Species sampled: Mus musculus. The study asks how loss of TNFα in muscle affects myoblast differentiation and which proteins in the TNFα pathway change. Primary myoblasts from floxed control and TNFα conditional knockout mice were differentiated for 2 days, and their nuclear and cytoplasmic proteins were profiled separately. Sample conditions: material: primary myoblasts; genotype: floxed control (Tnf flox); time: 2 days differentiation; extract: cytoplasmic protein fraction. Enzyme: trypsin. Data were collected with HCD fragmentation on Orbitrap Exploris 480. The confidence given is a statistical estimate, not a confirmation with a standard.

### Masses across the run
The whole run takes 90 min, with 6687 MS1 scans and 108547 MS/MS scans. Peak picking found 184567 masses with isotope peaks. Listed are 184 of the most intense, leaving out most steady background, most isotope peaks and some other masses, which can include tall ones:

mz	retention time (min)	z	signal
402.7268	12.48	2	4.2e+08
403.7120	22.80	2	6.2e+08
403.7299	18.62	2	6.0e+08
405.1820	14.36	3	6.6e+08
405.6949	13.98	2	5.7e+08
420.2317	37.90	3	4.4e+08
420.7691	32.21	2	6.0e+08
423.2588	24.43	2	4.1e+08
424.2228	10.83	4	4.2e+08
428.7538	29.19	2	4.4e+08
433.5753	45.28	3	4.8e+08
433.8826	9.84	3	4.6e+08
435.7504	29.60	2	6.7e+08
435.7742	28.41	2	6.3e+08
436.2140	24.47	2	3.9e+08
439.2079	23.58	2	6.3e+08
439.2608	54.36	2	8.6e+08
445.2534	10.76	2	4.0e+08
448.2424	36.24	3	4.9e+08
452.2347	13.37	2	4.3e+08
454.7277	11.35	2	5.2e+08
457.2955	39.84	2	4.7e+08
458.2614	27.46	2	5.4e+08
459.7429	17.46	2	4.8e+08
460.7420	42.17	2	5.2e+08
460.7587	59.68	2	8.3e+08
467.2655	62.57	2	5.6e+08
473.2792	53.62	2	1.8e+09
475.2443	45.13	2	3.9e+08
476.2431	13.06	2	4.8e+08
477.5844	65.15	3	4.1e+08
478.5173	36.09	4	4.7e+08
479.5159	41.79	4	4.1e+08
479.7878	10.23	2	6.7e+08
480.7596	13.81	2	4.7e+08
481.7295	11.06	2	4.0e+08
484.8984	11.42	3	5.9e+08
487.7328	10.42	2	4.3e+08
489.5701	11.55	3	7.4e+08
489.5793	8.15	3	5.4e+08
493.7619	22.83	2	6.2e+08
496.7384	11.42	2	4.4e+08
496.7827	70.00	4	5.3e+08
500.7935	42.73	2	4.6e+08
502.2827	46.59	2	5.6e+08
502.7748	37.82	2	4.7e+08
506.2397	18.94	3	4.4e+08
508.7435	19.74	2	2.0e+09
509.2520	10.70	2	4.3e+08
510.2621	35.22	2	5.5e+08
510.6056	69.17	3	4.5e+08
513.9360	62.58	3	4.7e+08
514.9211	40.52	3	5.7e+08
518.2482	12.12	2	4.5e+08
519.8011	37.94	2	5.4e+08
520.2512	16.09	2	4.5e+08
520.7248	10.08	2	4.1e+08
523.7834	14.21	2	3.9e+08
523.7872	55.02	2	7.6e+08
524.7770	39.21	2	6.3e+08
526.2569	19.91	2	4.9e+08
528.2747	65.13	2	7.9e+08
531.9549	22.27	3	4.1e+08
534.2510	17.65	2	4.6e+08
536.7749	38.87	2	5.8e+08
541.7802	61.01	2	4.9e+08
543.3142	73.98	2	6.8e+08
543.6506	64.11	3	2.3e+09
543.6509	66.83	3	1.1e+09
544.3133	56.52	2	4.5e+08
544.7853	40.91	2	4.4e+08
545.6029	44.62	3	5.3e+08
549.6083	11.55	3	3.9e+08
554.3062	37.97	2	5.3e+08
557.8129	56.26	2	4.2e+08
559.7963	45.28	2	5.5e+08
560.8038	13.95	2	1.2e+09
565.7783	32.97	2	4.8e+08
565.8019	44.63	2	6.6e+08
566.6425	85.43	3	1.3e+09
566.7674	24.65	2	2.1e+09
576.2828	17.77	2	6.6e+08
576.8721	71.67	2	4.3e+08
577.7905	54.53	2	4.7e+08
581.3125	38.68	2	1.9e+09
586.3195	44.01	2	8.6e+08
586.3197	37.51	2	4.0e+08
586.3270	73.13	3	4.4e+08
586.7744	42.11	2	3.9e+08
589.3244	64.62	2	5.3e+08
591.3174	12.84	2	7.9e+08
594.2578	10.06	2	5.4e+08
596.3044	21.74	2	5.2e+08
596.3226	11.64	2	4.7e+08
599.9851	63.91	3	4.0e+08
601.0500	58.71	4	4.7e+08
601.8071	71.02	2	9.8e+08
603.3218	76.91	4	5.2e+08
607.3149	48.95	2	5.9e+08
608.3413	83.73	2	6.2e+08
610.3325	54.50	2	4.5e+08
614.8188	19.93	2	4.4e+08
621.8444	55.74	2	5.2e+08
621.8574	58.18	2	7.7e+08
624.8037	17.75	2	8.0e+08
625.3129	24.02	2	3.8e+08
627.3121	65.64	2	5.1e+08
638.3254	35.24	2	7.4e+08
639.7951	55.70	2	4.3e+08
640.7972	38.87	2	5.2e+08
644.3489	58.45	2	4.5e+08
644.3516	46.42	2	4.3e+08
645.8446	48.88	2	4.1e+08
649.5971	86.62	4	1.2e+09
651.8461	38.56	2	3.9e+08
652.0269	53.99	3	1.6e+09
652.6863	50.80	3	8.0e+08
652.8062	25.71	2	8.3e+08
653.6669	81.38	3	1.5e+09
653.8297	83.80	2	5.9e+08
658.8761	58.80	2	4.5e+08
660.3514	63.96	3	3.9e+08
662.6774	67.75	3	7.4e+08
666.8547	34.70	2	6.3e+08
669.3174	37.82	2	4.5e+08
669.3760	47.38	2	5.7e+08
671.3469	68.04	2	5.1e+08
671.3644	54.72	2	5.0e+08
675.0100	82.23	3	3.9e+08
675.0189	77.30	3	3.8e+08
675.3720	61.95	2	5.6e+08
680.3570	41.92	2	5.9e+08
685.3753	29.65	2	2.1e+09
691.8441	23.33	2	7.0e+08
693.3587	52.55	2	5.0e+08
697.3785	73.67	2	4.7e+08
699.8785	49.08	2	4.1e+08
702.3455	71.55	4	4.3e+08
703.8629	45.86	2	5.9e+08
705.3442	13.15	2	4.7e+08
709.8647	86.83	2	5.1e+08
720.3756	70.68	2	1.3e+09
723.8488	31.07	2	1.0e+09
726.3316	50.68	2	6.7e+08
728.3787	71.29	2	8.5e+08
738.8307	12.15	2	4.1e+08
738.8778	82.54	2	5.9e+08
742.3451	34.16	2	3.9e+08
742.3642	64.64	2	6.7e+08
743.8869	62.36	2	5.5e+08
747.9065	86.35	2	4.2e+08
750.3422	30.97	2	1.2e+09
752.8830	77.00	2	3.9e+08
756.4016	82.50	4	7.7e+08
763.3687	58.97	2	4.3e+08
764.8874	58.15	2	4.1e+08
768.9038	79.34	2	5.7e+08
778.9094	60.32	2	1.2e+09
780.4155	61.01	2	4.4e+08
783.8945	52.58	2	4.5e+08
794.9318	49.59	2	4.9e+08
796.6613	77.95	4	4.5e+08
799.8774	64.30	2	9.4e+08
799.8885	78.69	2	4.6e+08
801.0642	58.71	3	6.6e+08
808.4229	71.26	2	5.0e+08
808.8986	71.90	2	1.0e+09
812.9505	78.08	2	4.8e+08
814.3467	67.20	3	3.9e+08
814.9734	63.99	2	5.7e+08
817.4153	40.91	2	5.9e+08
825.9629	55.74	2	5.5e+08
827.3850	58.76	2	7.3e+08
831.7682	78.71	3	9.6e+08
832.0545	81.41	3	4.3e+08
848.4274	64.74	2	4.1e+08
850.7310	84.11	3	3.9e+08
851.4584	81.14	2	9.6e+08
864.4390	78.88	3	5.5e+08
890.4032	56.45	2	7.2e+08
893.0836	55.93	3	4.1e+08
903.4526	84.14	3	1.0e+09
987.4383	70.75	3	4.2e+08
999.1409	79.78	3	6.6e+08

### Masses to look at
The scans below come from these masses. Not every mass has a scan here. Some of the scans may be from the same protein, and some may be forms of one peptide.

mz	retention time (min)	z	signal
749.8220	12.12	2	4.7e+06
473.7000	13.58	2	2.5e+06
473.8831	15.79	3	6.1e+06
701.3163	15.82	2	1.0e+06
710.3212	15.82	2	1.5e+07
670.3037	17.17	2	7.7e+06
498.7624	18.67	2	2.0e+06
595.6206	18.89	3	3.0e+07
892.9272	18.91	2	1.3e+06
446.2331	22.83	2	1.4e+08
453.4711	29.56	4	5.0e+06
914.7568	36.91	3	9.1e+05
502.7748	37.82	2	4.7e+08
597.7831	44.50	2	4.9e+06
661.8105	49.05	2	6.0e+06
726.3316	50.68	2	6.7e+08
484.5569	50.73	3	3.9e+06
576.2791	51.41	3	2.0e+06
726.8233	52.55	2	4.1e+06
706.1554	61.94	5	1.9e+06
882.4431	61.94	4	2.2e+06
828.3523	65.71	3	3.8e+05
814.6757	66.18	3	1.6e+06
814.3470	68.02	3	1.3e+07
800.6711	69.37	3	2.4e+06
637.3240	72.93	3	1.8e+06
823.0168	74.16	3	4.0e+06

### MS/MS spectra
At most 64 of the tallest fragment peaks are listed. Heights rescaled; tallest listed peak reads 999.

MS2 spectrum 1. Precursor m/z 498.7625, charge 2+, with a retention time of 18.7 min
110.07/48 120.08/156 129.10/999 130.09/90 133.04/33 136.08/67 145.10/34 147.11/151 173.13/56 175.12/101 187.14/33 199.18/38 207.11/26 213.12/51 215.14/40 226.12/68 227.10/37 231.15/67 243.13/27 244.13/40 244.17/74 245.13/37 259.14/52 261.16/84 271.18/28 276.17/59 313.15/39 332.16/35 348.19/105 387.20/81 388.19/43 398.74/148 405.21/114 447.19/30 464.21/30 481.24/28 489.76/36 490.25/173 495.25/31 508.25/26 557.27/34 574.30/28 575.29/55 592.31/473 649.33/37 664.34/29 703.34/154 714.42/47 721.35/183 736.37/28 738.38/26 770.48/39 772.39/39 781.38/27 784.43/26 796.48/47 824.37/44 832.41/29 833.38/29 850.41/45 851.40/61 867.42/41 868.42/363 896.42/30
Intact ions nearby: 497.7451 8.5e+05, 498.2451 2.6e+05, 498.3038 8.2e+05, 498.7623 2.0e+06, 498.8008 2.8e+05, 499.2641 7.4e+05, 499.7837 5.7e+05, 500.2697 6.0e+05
Top candidate: KFEPFSNK (99%)
Annotation:
147.11,y1
261.16,y2
348.19,y3
495.25,y4
592.31,y5
721.35,y6
868.42,y7
276.17,b2
405.21,b3
649.33,b5
736.37,b6
850.41,b7
129.10,y1-H2O
130.09,y1-NH3
244.13,y2-NH3
574.30,y5-H2O
575.29,y5-NH3
703.34,y6-H2O
259.14,b2-NH3
387.20,b3-H2O
388.19,b3-NH3
833.38,b7-NH3
489.76,p-H2O++
490.25,p-NH3++
227.10,internal EP
245.13,internal PF
332.16,internal PFS
120.08,immonium F

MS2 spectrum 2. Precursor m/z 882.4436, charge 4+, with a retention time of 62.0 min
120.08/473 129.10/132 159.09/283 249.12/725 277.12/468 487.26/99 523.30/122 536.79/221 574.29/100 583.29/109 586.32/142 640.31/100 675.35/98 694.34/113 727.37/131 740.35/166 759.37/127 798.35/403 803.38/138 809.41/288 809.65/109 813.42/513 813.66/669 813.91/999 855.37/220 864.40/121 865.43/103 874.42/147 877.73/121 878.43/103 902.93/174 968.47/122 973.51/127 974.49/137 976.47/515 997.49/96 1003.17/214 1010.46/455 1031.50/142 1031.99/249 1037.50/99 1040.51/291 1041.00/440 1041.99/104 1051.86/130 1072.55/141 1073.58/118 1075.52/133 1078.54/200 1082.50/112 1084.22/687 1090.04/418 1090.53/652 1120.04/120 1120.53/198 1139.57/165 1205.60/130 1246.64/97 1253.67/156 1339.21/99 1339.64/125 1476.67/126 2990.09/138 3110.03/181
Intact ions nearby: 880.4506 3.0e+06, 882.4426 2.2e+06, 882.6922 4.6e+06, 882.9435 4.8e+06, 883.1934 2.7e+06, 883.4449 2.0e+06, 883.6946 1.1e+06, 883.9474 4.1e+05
Top candidate: FEPFSNKGQTLVVQFTVKHEQNIDC[+57.0215]GGGYVK (90%)
Annotation:
523.30,y5
740.35,y7
855.37,y8
968.47,y9
1082.50,y10
1476.67,y13
902.93,y16++
976.47,y17++
1040.51,y18++
1090.04,y19++
1139.57,y20++
1246.64,y22++
1051.86,y28+++
1084.22,y29+++
813.42,y29++++
277.12,b2
129.10,y1-H2O
1031.50,y18-H2O++
1031.99,y18-NH3++
249.12,a2
120.08,immonium F
813.66,y29++++ 13C
813.91,y29++++ 13C2

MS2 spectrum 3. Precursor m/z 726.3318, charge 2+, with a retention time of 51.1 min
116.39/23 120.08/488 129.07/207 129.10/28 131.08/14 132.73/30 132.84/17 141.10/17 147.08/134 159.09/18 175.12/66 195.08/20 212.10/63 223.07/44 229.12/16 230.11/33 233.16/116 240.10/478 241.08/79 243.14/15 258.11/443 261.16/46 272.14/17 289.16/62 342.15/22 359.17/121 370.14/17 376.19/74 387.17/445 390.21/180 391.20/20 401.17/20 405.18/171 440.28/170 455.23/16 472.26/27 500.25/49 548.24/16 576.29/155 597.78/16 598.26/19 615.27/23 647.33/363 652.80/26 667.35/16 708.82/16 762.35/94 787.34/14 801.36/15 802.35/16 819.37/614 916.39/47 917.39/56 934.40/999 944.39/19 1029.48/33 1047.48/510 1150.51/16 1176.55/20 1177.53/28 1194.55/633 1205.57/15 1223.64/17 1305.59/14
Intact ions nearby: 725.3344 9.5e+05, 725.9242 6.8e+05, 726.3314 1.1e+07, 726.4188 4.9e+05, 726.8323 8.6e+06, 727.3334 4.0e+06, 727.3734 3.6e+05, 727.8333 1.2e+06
Top candidate: EQFLDGDAWTNR (99%)
Annotation:
175.12,y1
289.16,y2
390.21,y3
576.29,y4
647.33,y5
762.35,y6
819.37,y7
934.40,y8
1047.48,y9
1194.55,y10
597.78,y10++
258.11,b2
405.18,b3
272.14,y2-NH3
801.36,y7-H2O
802.35,y7-NH3
916.39,y8-H2O
1029.48,y9-H2O
1176.55,y10-H2O
1177.53,y10-NH3
1305.59,y11-NH3
652.80,y11-H2O++
240.10,b2-H2O
387.17,b3-H2O
500.25,b4-H2O
615.27,b5-H2O
230.11,a2
229.12,internal LD
233.16,internal FL-CO
261.16,internal FL
359.17,internal AWT
376.19,internal FLD
401.17,internal LDGD
120.08,immonium F
159.09,immonium W

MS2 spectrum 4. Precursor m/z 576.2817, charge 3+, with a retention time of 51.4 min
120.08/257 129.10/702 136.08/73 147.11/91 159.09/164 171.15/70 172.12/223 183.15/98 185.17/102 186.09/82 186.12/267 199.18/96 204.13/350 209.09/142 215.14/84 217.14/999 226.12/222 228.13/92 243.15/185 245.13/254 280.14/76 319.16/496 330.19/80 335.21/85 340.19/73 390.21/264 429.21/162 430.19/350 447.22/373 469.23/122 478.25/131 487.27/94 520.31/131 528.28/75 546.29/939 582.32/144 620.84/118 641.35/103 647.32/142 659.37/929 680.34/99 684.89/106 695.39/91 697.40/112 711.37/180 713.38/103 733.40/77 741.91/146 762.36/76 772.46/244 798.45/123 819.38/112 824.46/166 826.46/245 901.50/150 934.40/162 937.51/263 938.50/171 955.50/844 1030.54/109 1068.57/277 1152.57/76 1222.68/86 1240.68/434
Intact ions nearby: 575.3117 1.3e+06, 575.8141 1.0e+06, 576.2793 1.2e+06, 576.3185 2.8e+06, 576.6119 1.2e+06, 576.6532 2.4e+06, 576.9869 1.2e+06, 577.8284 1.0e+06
Compared with scan 3, this peptide measures about 275.17 Da heavier. The peaks in common include that scan's y3, y5, y6, y7 and y8. Moved by the same mass: that scan's b3 to 680.34 (b5 here).
Top candidate: FKEQFLDGDAWTNR (80%); another sequence or form (20%)
Annotation:
390.21,y3
647.32,y5
762.36,y6
819.38,y7
934.40,y8
680.34,b5
280.14,y4-NH3++
120.08,immonium F
159.09,immonium W

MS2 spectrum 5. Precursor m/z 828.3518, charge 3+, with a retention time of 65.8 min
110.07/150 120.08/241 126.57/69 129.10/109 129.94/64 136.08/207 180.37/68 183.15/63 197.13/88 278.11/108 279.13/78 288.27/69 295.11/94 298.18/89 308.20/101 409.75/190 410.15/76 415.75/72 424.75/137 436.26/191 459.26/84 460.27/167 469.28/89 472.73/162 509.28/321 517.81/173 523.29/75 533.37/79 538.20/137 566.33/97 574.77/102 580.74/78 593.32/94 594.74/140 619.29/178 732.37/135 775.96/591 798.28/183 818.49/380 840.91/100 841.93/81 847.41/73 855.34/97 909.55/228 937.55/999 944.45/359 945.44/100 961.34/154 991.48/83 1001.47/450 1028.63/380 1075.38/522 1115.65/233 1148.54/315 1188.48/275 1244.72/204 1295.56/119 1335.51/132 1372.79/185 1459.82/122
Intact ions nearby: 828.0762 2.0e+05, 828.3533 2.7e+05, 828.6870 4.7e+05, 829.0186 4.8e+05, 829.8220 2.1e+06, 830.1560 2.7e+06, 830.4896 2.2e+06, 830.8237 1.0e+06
Top candidate: [+26.0157]-DMHGDSEYNIM[+15.9949]FGPDIC[+57.0215]GPGTK (35%); another sequence or form (65%)
Annotation:
459.26,y5
619.29,y6
732.37,y7
847.41,y8
944.45,y9
472.73,y9++
1001.47,y10
1148.54,y11
574.77,y11++
1295.56,y12
410.15,b3
798.28,b7
961.34,b8
1075.38,b9
538.20,b9++
1188.48,b10
594.74,b10++
1335.51,b11
129.10,y1-H2O
110.07,immonium H
120.08,immonium F
136.08,immonium Y

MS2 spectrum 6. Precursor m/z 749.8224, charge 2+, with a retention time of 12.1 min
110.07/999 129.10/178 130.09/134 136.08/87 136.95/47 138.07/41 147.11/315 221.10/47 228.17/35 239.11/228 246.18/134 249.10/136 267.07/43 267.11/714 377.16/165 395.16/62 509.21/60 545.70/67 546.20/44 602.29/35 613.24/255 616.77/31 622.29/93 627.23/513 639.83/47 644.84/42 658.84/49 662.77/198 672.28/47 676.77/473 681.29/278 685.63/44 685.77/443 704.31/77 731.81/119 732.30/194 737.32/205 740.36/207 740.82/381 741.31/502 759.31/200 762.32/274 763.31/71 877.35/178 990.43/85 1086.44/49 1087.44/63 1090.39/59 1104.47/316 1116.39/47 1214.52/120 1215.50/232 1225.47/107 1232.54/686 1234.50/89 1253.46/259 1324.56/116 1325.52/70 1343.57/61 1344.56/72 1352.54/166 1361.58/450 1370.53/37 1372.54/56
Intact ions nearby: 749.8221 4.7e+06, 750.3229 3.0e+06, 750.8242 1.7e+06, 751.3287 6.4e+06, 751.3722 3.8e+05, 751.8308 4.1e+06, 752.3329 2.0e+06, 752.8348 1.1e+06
Top candidate: no peptide assigned

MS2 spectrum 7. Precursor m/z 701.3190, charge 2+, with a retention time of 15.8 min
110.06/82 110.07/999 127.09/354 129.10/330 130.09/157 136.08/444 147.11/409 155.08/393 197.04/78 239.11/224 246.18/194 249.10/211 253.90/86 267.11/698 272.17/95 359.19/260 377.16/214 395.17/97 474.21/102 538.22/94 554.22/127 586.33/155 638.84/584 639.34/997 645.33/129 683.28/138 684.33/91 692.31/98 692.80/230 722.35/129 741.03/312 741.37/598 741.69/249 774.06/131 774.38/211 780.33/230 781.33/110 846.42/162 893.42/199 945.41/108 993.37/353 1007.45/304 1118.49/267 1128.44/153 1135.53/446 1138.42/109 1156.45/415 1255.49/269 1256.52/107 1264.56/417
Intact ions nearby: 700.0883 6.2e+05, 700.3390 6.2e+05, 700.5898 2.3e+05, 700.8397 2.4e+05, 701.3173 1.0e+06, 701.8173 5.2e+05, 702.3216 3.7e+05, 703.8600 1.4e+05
Top candidate: HEQGID[-18.0106]C[+57.0215]GGGYVK (80%); another sequence or form (20%)
Annotation:
147.11,y1
246.18,y2
1007.45,y10
1135.53,y11
1264.56,y12
267.11,b2
395.17,b3
993.37,b10
1156.45,b11
1255.49,b12
129.10,y1-H2O
130.09,y1-NH3
1118.49,y11-NH3
249.10,b2-H2O
377.16,b3-H2O
1138.42,b11-H2O
239.11,a2
1128.44,a11
692.31,p-H2O++
692.80,p-NH3++
110.07,immonium H
136.08,immonium Y

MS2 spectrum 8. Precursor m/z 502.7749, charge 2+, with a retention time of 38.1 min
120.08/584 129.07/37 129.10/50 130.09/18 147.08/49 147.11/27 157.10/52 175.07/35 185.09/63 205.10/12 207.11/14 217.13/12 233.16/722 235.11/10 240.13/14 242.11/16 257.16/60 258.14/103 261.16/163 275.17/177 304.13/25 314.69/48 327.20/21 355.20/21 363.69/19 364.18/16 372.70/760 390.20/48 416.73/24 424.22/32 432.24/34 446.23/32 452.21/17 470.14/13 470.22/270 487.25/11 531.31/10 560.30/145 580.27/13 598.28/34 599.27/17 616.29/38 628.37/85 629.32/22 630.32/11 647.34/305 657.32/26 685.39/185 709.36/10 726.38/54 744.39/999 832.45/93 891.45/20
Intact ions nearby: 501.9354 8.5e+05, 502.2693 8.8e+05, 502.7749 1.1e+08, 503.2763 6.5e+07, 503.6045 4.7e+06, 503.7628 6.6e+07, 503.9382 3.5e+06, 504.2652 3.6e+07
Top candidate: LFPSGLDQK (99%)
Annotation:
147.11,y1
275.17,y2
390.20,y3
560.30,y5
647.34,y6
744.39,y7
372.70,y7++
891.45,y8
446.23,y8++
261.16,b2
129.10,y1-H2O
130.09,y1-NH3
257.16,y2-H2O
258.14,y2-NH3
629.32,y6-H2O
726.38,y7-H2O
363.69,y7-H2O++
364.18,y7-NH3++
233.16,a2
157.10,internal PS-CO
185.09,internal PS
242.11,internal PSG
355.20,internal PSGL
470.22,internal PSGLD
598.28,internal PSGLDQ
120.08,immonium F

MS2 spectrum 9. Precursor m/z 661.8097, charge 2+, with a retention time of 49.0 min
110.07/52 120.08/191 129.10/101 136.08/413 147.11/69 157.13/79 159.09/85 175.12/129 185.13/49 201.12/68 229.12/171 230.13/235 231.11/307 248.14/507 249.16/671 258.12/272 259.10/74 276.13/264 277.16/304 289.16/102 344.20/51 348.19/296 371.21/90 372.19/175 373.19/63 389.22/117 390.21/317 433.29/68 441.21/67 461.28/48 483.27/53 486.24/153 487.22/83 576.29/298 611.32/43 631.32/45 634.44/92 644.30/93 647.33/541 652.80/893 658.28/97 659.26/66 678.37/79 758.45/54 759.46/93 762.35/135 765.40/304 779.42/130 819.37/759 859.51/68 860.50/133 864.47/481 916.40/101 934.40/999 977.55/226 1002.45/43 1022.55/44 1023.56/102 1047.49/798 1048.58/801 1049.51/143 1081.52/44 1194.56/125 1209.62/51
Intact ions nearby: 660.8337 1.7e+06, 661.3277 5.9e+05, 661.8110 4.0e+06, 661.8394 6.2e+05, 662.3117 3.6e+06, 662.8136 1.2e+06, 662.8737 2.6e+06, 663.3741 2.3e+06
Compared with scan 3, this peptide measures about 129.04 Da lighter. The peaks in common include scan 3's y3, y4, y5, y6, y7, y8, y9 and y10. Shifted by that mass: that scan's b3 to 276.13 (b2 here).
Top candidate: QFLDGDAWTNR (99%)
Annotation:
175.12,y1
289.16,y2
390.21,y3
576.29,y4
647.33,y5
762.35,y6
819.37,y7
934.40,y8
1047.49,y9
1194.56,y10
276.13,b2
389.22,b3
258.12,b2-H2O
259.10,b2-NH3
371.21,b3-H2O
372.19,b3-NH3
486.24,b4-H2O
487.22,b4-NH3
658.28,b6-H2O
659.26,b6-NH3
248.14,a2
652.80,p-H2O++
201.12,internal LD-CO
229.12,internal LD
120.08,immonium F
159.09,immonium W

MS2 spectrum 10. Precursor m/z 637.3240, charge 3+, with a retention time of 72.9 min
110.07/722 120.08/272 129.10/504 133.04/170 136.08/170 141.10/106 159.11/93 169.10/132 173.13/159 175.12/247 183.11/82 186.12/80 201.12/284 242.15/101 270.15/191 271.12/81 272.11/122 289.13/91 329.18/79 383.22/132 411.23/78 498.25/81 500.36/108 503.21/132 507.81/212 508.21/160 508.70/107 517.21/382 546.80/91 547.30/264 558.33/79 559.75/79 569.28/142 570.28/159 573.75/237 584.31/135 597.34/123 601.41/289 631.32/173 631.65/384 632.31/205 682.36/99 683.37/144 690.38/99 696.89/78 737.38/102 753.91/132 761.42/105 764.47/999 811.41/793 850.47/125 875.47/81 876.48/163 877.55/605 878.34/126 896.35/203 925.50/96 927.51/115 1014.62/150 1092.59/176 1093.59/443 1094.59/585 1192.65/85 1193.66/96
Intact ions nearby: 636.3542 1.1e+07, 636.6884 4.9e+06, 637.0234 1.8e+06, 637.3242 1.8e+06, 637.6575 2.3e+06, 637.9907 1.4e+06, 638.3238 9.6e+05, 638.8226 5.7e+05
Top candidate: C[+57.0215]KDDEFTHLYTLIVR (99%)
Annotation:
175.12,y1
500.36,y4
601.41,y5
764.47,y6
877.55,y7
1014.62,y8
507.81,y8++
558.33,y9++
753.91,y12++
811.41,y13++
875.47,y14++
289.13,b2
896.35,b7
517.21,b8++
573.75,b9++
271.12,b2-H2O
272.11,b2-NH3
878.34,b7-H2O
508.70,b8-NH3++
133.04,a1
631.32,p-H2O+++
631.65,p-NH3+++
110.07,immonium H
120.08,immonium F
136.08,immonium Y

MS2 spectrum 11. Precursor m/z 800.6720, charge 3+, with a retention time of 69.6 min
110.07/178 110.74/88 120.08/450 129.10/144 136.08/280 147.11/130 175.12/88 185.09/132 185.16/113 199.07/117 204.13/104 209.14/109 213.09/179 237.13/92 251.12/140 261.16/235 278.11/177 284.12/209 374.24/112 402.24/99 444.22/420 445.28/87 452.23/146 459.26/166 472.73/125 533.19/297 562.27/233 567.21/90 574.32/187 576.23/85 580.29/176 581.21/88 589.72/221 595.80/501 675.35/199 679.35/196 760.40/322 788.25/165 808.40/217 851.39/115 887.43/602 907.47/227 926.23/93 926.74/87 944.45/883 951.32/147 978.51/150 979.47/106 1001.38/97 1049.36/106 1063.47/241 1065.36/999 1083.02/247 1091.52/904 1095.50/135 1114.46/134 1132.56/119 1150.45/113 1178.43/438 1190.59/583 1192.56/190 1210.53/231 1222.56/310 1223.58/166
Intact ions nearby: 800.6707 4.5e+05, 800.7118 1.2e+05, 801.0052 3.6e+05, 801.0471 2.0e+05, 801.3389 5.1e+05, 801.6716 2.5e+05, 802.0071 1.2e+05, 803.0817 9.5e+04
Top candidate: DM[+15.9949]HGDSEYNIMFGPDICGPGTK (95%)
Annotation:
147.11,y1
402.24,y4
459.26,y5
562.27,y6
675.35,y7
887.43,y9
444.22,y9++
944.45,y10
472.73,y10++
1091.52,y11
1222.56,y12
788.25,b7
951.32,b8
1065.36,b9
533.19,b9++
1178.43,b10
589.72,b10++
129.10,y1-H2O
199.07,b2-CH4SO
581.21,b10-NH3++
1150.45,a10
185.09,internal PD-CO
213.09,internal PD
278.11,internal YN
110.07,immonium H
120.08,immonium F
136.08,immonium Y

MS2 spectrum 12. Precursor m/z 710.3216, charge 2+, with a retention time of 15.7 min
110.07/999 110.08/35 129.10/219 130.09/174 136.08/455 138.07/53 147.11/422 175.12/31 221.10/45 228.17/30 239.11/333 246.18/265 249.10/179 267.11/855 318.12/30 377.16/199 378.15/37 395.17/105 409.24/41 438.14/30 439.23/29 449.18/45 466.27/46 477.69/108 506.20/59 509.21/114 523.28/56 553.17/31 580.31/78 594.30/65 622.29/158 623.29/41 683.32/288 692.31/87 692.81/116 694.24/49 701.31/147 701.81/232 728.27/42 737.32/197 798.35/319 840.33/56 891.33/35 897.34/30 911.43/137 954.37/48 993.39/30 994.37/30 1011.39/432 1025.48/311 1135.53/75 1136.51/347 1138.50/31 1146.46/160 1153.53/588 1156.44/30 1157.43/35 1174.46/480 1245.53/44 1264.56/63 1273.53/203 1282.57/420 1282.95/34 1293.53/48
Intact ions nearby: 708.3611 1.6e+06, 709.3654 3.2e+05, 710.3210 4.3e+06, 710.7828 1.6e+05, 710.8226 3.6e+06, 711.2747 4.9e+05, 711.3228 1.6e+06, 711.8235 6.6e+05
Top candidate: HEQGIDC[+57.0215]GGGYVK (99%)
Annotation:
147.11,y1
246.18,y2
409.24,y3
466.27,y4
523.28,y5
580.31,y6
1025.48,y10
1153.53,y11
1282.57,y12
267.11,b2
395.17,b3
840.33,b7
449.18,b8++
954.37,b9
477.69,b9++
1011.39,b10
506.20,b10++
1174.46,b11
1273.53,b12
129.10,y1-H2O
130.09,y1-NH3
228.17,y2-H2O
1135.53,y11-H2O
1136.51,y11-NH3
1264.56,y12-H2O
249.10,b2-H2O
377.16,b3-H2O
993.39,b10-H2O
994.37,b10-NH3
1156.44,b11-H2O
1157.43,b11-NH3
239.11,a2
1146.46,a11
1245.53,a12
701.31,p-H2O++
701.81,p-NH3++
110.07,immonium H
136.08,immonium Y

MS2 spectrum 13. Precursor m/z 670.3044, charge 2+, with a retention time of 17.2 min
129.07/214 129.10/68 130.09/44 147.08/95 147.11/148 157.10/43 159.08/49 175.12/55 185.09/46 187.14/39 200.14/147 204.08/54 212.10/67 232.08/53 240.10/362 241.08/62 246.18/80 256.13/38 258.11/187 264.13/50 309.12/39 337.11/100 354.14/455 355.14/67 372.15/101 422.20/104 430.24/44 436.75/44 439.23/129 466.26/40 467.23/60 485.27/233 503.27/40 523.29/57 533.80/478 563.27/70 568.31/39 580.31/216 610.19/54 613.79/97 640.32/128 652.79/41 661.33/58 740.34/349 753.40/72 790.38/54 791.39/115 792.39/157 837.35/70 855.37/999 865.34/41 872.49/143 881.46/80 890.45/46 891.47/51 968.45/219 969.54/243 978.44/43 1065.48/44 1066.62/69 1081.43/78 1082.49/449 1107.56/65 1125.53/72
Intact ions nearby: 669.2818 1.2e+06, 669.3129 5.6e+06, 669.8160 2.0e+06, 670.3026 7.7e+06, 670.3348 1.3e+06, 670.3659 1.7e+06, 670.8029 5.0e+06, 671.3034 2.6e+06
Relative to scan 2, this peptide measures about 2187.15 Da lighter. The peaks in common include that scan's y5, y7, y8, y9 and y10.
Top candidate: EQNIDC[+57.0215]GGGYVK (99%)
Annotation:
147.11,y1
246.18,y2
466.26,y4
523.29,y5
580.31,y6
740.34,y7
855.37,y8
968.45,y9
1082.49,y10
258.11,b2
372.15,b3
129.10,y1-H2O
130.09,y1-NH3
837.35,y8-H2O
240.10,b2-H2O
354.14,b3-H2O

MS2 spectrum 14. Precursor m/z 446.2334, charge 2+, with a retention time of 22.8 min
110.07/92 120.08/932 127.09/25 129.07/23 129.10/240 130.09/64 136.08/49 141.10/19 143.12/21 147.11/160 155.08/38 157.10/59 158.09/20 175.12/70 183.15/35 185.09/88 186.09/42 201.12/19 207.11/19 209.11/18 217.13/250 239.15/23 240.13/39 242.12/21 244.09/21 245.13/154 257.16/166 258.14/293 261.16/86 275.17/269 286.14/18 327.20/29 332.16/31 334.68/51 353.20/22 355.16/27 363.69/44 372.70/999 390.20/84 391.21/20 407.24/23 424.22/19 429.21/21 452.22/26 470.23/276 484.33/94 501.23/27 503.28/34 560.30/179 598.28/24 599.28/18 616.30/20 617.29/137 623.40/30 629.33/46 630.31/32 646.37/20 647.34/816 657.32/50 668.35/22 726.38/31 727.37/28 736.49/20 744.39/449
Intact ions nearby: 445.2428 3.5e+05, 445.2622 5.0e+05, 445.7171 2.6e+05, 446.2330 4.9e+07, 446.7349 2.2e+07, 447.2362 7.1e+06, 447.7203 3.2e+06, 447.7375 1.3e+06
Against scan 8, this peptide measures about 113.08 Da lighter. Shared peaks include scan 8's y1, y2, y3, y5, y6, y7 and y7++.
Top candidate: FPSGLDQK (99%)
Annotation:
147.11,y1
275.17,y2
390.20,y3
503.28,y4
560.30,y5
647.34,y6
744.39,y7
372.70,y7++
245.13,b2
332.16,b3
617.29,b6
129.10,y1-H2O
130.09,y1-NH3
257.16,y2-H2O
258.14,y2-NH3
629.33,y6-H2O
630.31,y6-NH3
726.38,y7-H2O
727.37,y7-NH3
363.69,y7-H2O++
217.13,a2
157.10,internal PS-CO
185.09,internal PS
242.12,internal PSG
244.09,internal DQ
286.14,internal GLD
470.23,internal PSGLD
598.28,internal PSGLDQ
120.08,immonium F

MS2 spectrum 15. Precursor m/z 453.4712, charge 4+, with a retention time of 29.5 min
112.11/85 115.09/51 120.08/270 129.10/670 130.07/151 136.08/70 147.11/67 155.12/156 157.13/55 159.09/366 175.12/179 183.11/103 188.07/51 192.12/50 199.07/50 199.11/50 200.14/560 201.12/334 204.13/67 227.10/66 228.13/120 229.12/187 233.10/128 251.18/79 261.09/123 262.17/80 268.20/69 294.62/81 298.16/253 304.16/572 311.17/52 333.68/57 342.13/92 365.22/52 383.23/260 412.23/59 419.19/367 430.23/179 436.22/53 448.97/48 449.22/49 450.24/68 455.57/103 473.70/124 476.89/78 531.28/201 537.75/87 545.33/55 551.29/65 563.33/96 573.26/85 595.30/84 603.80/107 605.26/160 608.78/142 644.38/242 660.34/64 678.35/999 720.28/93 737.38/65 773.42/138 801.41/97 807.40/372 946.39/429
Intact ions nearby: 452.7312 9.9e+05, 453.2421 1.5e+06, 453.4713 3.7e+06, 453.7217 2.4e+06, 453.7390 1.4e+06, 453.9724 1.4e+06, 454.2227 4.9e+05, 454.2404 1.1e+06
Top candidate: [+26.0157]-IKDPDAAKPEDWDER (65%); another sequence or form (35%)
Annotation:
175.12,y1
304.16,y2
419.19,y3
605.26,y4
946.39,y7
473.70,y7++
537.75,y8++
573.26,y9++
608.78,y10++
476.89,y12+++
268.20,b2
383.23,b3
192.12,b3++
595.30,b5
298.16,b5++
333.68,b6++
737.38,b7
603.80,b11++
294.62,y4-NH3++
251.18,b2-NH3
365.22,b3-H2O
183.11,b3-H2O++
112.11,a1
448.97,p-H2O++++
449.22,p-NH3++++
342.13,internal PED
159.09,immonium W

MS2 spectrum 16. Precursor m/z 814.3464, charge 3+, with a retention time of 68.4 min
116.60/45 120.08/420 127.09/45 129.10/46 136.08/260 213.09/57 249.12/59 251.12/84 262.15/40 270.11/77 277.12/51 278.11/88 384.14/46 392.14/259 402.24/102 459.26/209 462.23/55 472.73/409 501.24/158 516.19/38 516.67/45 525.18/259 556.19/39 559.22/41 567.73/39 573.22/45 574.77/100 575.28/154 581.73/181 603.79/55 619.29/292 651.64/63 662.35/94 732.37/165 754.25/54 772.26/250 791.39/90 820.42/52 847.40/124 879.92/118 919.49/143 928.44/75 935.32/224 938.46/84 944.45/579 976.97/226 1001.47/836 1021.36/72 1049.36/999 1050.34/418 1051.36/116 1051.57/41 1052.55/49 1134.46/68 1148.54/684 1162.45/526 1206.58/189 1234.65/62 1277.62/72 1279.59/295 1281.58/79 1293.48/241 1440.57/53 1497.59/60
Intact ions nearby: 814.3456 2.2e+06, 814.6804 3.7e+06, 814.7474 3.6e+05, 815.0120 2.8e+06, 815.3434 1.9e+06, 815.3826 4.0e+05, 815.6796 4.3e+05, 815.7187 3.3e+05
Top candidate: DMHGDSEYNIMFGPDIC[+57.0215]GPGTK (99%)
Annotation:
402.24,y4
459.26,y5
619.29,y6
732.37,y7
847.40,y8
944.45,y9
472.73,y9++
1001.47,y10
501.24,y10++
1148.54,y11
574.77,y11++
1279.59,y12
384.14,b3
556.19,b5
772.26,b7
935.32,b8
1049.36,b9
525.18,b9++
1162.45,b10
581.73,b10++
1293.48,b11
129.10,y1-H2O
754.25,b7-H2O
516.67,b9-NH3++
573.22,b10-NH3++
1021.36,a9
1134.46,a10
213.09,internal PD
270.11,internal GPD
278.11,internal YN
120.08,immonium F
136.08,immonium Y

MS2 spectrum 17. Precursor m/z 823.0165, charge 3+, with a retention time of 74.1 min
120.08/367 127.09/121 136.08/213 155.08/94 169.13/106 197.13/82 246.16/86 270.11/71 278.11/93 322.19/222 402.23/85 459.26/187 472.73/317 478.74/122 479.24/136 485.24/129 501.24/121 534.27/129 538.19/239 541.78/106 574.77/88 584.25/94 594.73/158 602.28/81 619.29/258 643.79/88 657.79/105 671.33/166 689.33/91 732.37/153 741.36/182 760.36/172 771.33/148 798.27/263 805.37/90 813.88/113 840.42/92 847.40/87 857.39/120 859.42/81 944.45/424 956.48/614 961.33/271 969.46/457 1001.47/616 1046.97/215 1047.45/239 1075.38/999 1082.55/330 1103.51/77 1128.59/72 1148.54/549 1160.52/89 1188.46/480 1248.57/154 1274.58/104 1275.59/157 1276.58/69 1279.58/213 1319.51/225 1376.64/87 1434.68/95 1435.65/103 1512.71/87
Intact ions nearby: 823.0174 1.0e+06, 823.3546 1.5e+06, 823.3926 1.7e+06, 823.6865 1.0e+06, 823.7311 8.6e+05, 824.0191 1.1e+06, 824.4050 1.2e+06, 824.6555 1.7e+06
Top candidate: unknown

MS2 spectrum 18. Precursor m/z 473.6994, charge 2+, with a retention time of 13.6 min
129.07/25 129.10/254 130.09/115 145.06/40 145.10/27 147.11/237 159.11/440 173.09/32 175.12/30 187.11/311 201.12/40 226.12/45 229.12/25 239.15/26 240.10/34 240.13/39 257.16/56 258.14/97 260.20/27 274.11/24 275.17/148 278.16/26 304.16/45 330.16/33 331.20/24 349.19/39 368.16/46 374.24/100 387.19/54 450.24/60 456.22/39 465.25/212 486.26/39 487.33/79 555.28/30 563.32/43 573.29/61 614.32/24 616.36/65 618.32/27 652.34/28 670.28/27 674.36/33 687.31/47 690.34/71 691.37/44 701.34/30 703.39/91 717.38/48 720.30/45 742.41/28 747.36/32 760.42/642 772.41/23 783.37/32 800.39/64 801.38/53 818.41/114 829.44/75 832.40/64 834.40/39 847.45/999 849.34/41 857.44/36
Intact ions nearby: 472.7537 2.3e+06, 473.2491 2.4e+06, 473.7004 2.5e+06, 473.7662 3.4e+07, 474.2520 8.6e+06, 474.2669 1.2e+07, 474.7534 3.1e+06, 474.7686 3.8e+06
Top candidate: PEDWDER (45%); another sequence or form (55%)
Annotation:
175.12,y1
304.16,y2
720.30,y5
849.34,y6

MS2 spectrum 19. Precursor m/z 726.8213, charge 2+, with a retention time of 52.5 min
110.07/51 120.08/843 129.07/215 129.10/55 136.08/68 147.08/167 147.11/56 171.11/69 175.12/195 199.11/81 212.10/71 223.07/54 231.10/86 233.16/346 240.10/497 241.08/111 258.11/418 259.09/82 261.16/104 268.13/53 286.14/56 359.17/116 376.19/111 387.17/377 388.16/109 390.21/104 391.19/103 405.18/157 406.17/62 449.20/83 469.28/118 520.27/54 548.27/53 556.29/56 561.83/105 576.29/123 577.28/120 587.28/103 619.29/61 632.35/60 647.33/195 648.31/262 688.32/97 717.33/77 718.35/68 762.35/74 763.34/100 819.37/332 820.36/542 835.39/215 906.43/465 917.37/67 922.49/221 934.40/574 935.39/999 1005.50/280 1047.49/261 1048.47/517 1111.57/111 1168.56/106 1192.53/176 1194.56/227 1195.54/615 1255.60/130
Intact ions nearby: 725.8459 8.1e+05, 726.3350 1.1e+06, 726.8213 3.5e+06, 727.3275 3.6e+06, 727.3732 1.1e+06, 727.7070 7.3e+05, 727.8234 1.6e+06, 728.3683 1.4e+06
Against scan 3, this peptide measures about 0.98 Da heavier. The peaks in common include scan 3's b2, b3 and y1. Shifted by that mass: scan 3's y3 to 391.19, y4 to 577.28, y5 to 648.31, y6 to 763.34, y7 to 820.36.
Top candidate: EQFLDGDAWTN[+0.9840]R (80%); another sequence or form (20%)
Annotation:
175.12,y1
391.19,y3
577.28,y4
648.31,y5
763.34,y6
820.36,y7
935.39,y8
1048.47,y9
1195.54,y10
258.11,b2
405.18,b3
917.37,y8-H2O
240.10,b2-H2O
241.08,b2-NH3
387.17,b3-H2O
388.16,b3-NH3
233.16,internal FL-CO
261.16,internal FL
286.14,internal LDG
359.17,internal AWT
376.19,internal FLD
120.08,immonium F

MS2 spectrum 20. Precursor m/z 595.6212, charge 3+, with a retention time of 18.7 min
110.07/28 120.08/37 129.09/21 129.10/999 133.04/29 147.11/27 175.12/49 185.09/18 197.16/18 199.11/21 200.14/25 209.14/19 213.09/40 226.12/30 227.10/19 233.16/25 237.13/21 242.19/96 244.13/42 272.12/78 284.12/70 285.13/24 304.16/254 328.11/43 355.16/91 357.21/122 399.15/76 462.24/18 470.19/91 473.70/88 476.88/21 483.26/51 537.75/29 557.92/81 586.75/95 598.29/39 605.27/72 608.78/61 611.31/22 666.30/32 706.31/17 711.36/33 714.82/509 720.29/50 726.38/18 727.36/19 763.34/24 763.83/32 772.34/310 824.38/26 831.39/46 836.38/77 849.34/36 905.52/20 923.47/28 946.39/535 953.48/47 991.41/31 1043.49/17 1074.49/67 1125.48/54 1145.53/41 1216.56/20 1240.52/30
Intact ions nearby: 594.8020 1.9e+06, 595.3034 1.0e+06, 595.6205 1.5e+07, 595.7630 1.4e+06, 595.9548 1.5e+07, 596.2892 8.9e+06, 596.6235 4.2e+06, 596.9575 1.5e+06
Top candidate: IKDPDAAKPEDWDER (99%)
Annotation:
175.12,y1
304.16,y2
605.27,y4
720.29,y5
849.34,y6
946.39,y7
473.70,y7++
1074.49,y8
537.75,y8++
1145.53,y9
1216.56,y10
608.78,y10++
666.30,y11++
714.82,y12++
476.88,y12+++
772.34,y13++
836.38,y14++
557.92,y14+++
242.19,b2
357.21,b3
711.36,b7
706.31,y12-NH3++
185.09,internal DP-CO
199.11,internal PE-CO
200.14,internal AK
213.09,internal DP
227.10,internal PE
244.13,internal KD
284.12,internal PDA
328.11,internal DPD
355.16,internal PDAA
399.15,internal DPDA
483.26,internal PDAAK

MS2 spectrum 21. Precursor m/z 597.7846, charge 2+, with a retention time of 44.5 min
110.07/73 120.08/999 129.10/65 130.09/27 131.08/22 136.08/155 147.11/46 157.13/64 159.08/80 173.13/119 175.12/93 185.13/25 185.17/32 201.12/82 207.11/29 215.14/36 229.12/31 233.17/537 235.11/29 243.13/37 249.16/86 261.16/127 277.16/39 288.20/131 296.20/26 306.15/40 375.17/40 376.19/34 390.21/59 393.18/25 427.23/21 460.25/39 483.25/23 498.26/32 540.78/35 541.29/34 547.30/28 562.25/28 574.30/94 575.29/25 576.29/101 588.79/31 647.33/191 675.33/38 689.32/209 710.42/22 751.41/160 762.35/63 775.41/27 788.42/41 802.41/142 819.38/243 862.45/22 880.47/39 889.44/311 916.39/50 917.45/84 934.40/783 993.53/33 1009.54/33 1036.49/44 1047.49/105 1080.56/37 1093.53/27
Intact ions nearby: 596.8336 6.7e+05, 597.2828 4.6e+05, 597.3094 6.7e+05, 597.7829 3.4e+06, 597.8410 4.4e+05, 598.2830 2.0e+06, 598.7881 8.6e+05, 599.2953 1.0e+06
Compared with scan 9, the neutral mass is about 128.05 Da lighter. Shared peaks include scan 9's y1, y3, y4, y5, y6, y7, y8 and y9.
Top candidate: FLDGDAWTNR (99%)
Annotation:
175.12,y1
390.21,y3
576.29,y4
647.33,y5
762.35,y6
819.38,y7
934.40,y8
1047.49,y9
261.16,b2
376.19,b3
916.39,y8-H2O
233.17,a2
201.12,internal LD-CO
229.12,internal LD
120.08,immonium F

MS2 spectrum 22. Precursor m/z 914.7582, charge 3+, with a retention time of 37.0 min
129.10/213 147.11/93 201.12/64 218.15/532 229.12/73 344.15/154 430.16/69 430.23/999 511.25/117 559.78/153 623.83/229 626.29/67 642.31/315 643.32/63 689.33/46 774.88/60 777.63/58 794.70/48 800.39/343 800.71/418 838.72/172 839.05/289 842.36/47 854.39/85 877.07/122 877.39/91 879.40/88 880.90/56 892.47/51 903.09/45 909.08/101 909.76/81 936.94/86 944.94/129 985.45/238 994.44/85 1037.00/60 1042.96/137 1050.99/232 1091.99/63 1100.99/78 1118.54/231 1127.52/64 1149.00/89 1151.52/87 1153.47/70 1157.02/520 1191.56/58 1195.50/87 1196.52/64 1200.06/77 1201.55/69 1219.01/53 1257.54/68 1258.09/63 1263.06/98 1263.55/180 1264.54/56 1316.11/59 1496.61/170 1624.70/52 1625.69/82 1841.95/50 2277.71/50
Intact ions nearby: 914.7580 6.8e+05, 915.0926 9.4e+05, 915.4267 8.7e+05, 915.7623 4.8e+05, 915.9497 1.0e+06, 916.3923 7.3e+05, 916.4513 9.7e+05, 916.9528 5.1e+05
Top candidate: IDDPT[-18.0106]DSKPEDWDKPEHIPDPDAK (40%); IDDPTDS[-18.0106]KPEDWDKPEHIPDPDAK (25%); IDDPTD[-18.0106]SKPEDWDKPEHIPDPDAK (25%)
Annotation (top candidate):
147.11,y1
218.15,y2
430.23,y4
642.31,y6
892.47,y8
511.25,y9++
1118.54,y10
559.78,y10++
623.83,y11++
944.94,y16++
1200.06,y21++
838.72,y22+++
877.07,y23+++
229.12,b2
344.15,b3
854.39,b8
1195.50,b11
1496.61,b13
1624.70,b14
994.44,b17++
1050.99,b18++
1157.02,b20++
1263.06,b22++
129.10,y1-H2O
1191.56,y21-NH3++
985.45,b17-H2O++
201.12,a2
909.08,p-NH3+++
689.33,internal PEHIPD
839.05,y22+++ 13C
1263.55,b22++ 13C
1625.69,b14 13C

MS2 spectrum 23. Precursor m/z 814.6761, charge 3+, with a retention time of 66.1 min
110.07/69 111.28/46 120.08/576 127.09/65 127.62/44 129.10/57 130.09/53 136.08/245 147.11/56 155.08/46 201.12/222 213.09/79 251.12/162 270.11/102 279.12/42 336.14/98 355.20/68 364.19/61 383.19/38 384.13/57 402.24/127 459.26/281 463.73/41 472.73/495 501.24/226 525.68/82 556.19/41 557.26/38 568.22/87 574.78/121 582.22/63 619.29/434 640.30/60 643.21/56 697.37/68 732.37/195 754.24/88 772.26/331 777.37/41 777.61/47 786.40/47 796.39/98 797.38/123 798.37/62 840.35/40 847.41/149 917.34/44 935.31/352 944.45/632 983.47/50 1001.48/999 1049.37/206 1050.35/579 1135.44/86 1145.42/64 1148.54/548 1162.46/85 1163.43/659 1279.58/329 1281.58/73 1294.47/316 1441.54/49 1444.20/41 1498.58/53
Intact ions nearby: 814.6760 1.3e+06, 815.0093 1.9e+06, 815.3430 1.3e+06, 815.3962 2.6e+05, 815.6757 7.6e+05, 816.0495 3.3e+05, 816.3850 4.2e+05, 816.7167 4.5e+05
Compared with scan 16, this peptide measures about 0.99 Da heavier. Shared peaks include scan 16's y8, y9, y9++, y10, y10++, y11, y11++ and y12. Shifted by that mass, divided by the ion's charge: that scan's b9 to 1050.35, b9++ to 525.68, b10 to 1163.43, b10++ to 582.22, b11 to 1294.47.
Top candidate: DMHGDSEYN[+0.9840]IMFGPDIC[+57.0215]GPGTK (99%)
Annotation:
147.11,y1
402.24,y4
459.26,y5
619.29,y6
732.37,y7
847.41,y8
944.45,y9
472.73,y9++
1001.48,y10
501.24,y10++
1148.54,y11
574.78,y11++
1279.58,y12
640.30,y12++
384.13,b3
556.19,b5
643.21,b6
772.26,b7
935.31,b8
1050.35,b9
525.68,b9++
1163.43,b10
582.22,b10++
1294.47,b11
1441.54,b12
1498.58,b13
129.10,y1-H2O
130.09,y1-NH3
463.73,y9-H2O++
983.47,y10-H2O
754.24,b7-H2O
1145.42,b10-H2O
1135.44,a10
127.09,internal GP-CO
155.08,internal GP
213.09,internal PD
251.12,internal MF-CO
270.11,internal GPD
279.12,internal MF
336.14,internal MFG
383.19,internal GPDI
110.07,immonium H
120.08,immonium F
136.08,immonium Y

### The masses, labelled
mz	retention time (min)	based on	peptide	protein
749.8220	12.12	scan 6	unknown	-
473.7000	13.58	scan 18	PEDWDER (only a guess)	Calr (or a close relative), if the peptide is right
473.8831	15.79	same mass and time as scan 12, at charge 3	HEQGIDC[+57.0215]GGGYVK	a variant or close relative of Calr
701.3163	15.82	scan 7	HEQGID[-18.0106]C[+57.0215]GGGYVK (uncertain)	a variant or close relative of Calr, if the peptide is right
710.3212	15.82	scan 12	HEQGIDC[+57.0215]GGGYVK	a variant or close relative of Calr
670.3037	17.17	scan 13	EQNIDC[+57.0215]GGGYVK	Calr
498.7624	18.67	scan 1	KFEPFSNK	Calr
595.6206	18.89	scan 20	IKDPDAAKPEDWDER	Calr
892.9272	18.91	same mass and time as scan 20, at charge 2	IKDPDAAKPEDWDER	Calr
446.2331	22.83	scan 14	FPSGLDQK	Calr
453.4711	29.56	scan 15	[+26.0157]-IKDPDAAKPEDWDER (uncertain)	Calr, if the peptide is right
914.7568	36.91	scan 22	IDDPT[-18.0106]DSKPEDWDKPEHIPDPDAK (site uncertain)	Calr
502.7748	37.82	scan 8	LFPSGLDQK	Calr
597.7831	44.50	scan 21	FLDGDAWTNR	Calr
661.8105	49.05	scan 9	QFLDGDAWTNR	Calr
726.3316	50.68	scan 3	EQFLDGDAWTNR	Calr
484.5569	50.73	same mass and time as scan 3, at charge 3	EQFLDGDAWTNR	Calr
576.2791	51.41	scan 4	FKEQFLDGDAWTNR (uncertain)	Calr, if the peptide is right
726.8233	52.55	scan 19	EQFLDGDAWTN[+0.9840]R (uncertain)	Calr, if the peptide is right
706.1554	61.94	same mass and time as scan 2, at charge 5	FEPFSNKGQTLVVQFTVKHEQNIDC[+57.0215]GGGYVK	Calr
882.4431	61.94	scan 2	FEPFSNKGQTLVVQFTVKHEQNIDC[+57.0215]GGGYVK	Calr
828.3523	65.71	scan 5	[+26.0157]-DMHGDSEYNIM[+15.9949]FGPDIC[+57.0215]GPGTK (only a guess)	Calr, if the peptide is right
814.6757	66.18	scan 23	DMHGDSEYN[+0.9840]IMFGPDIC[+57.0215]GPGTK	Calr
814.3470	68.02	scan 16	DMHGDSEYNIMFGPDIC[+57.0215]GPGTK	Calr
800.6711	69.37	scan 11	DM[+15.9949]HGDSEYNIMFGPDICGPGTK	Calr
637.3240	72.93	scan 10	C[+57.0215]KDDEFTHLYTLIVR	Calr
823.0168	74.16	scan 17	unknown	-

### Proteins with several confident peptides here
- Scans 1, 2, 3, 8, 9, 10, 11, 12, 13, 14, 16, 20, 21, 22 and 23: 13 peptides of Calreticulin (Calr, P14211) or of its close relatives. Scans 4, 5, 7, 15, 18 and 19 may belong here too.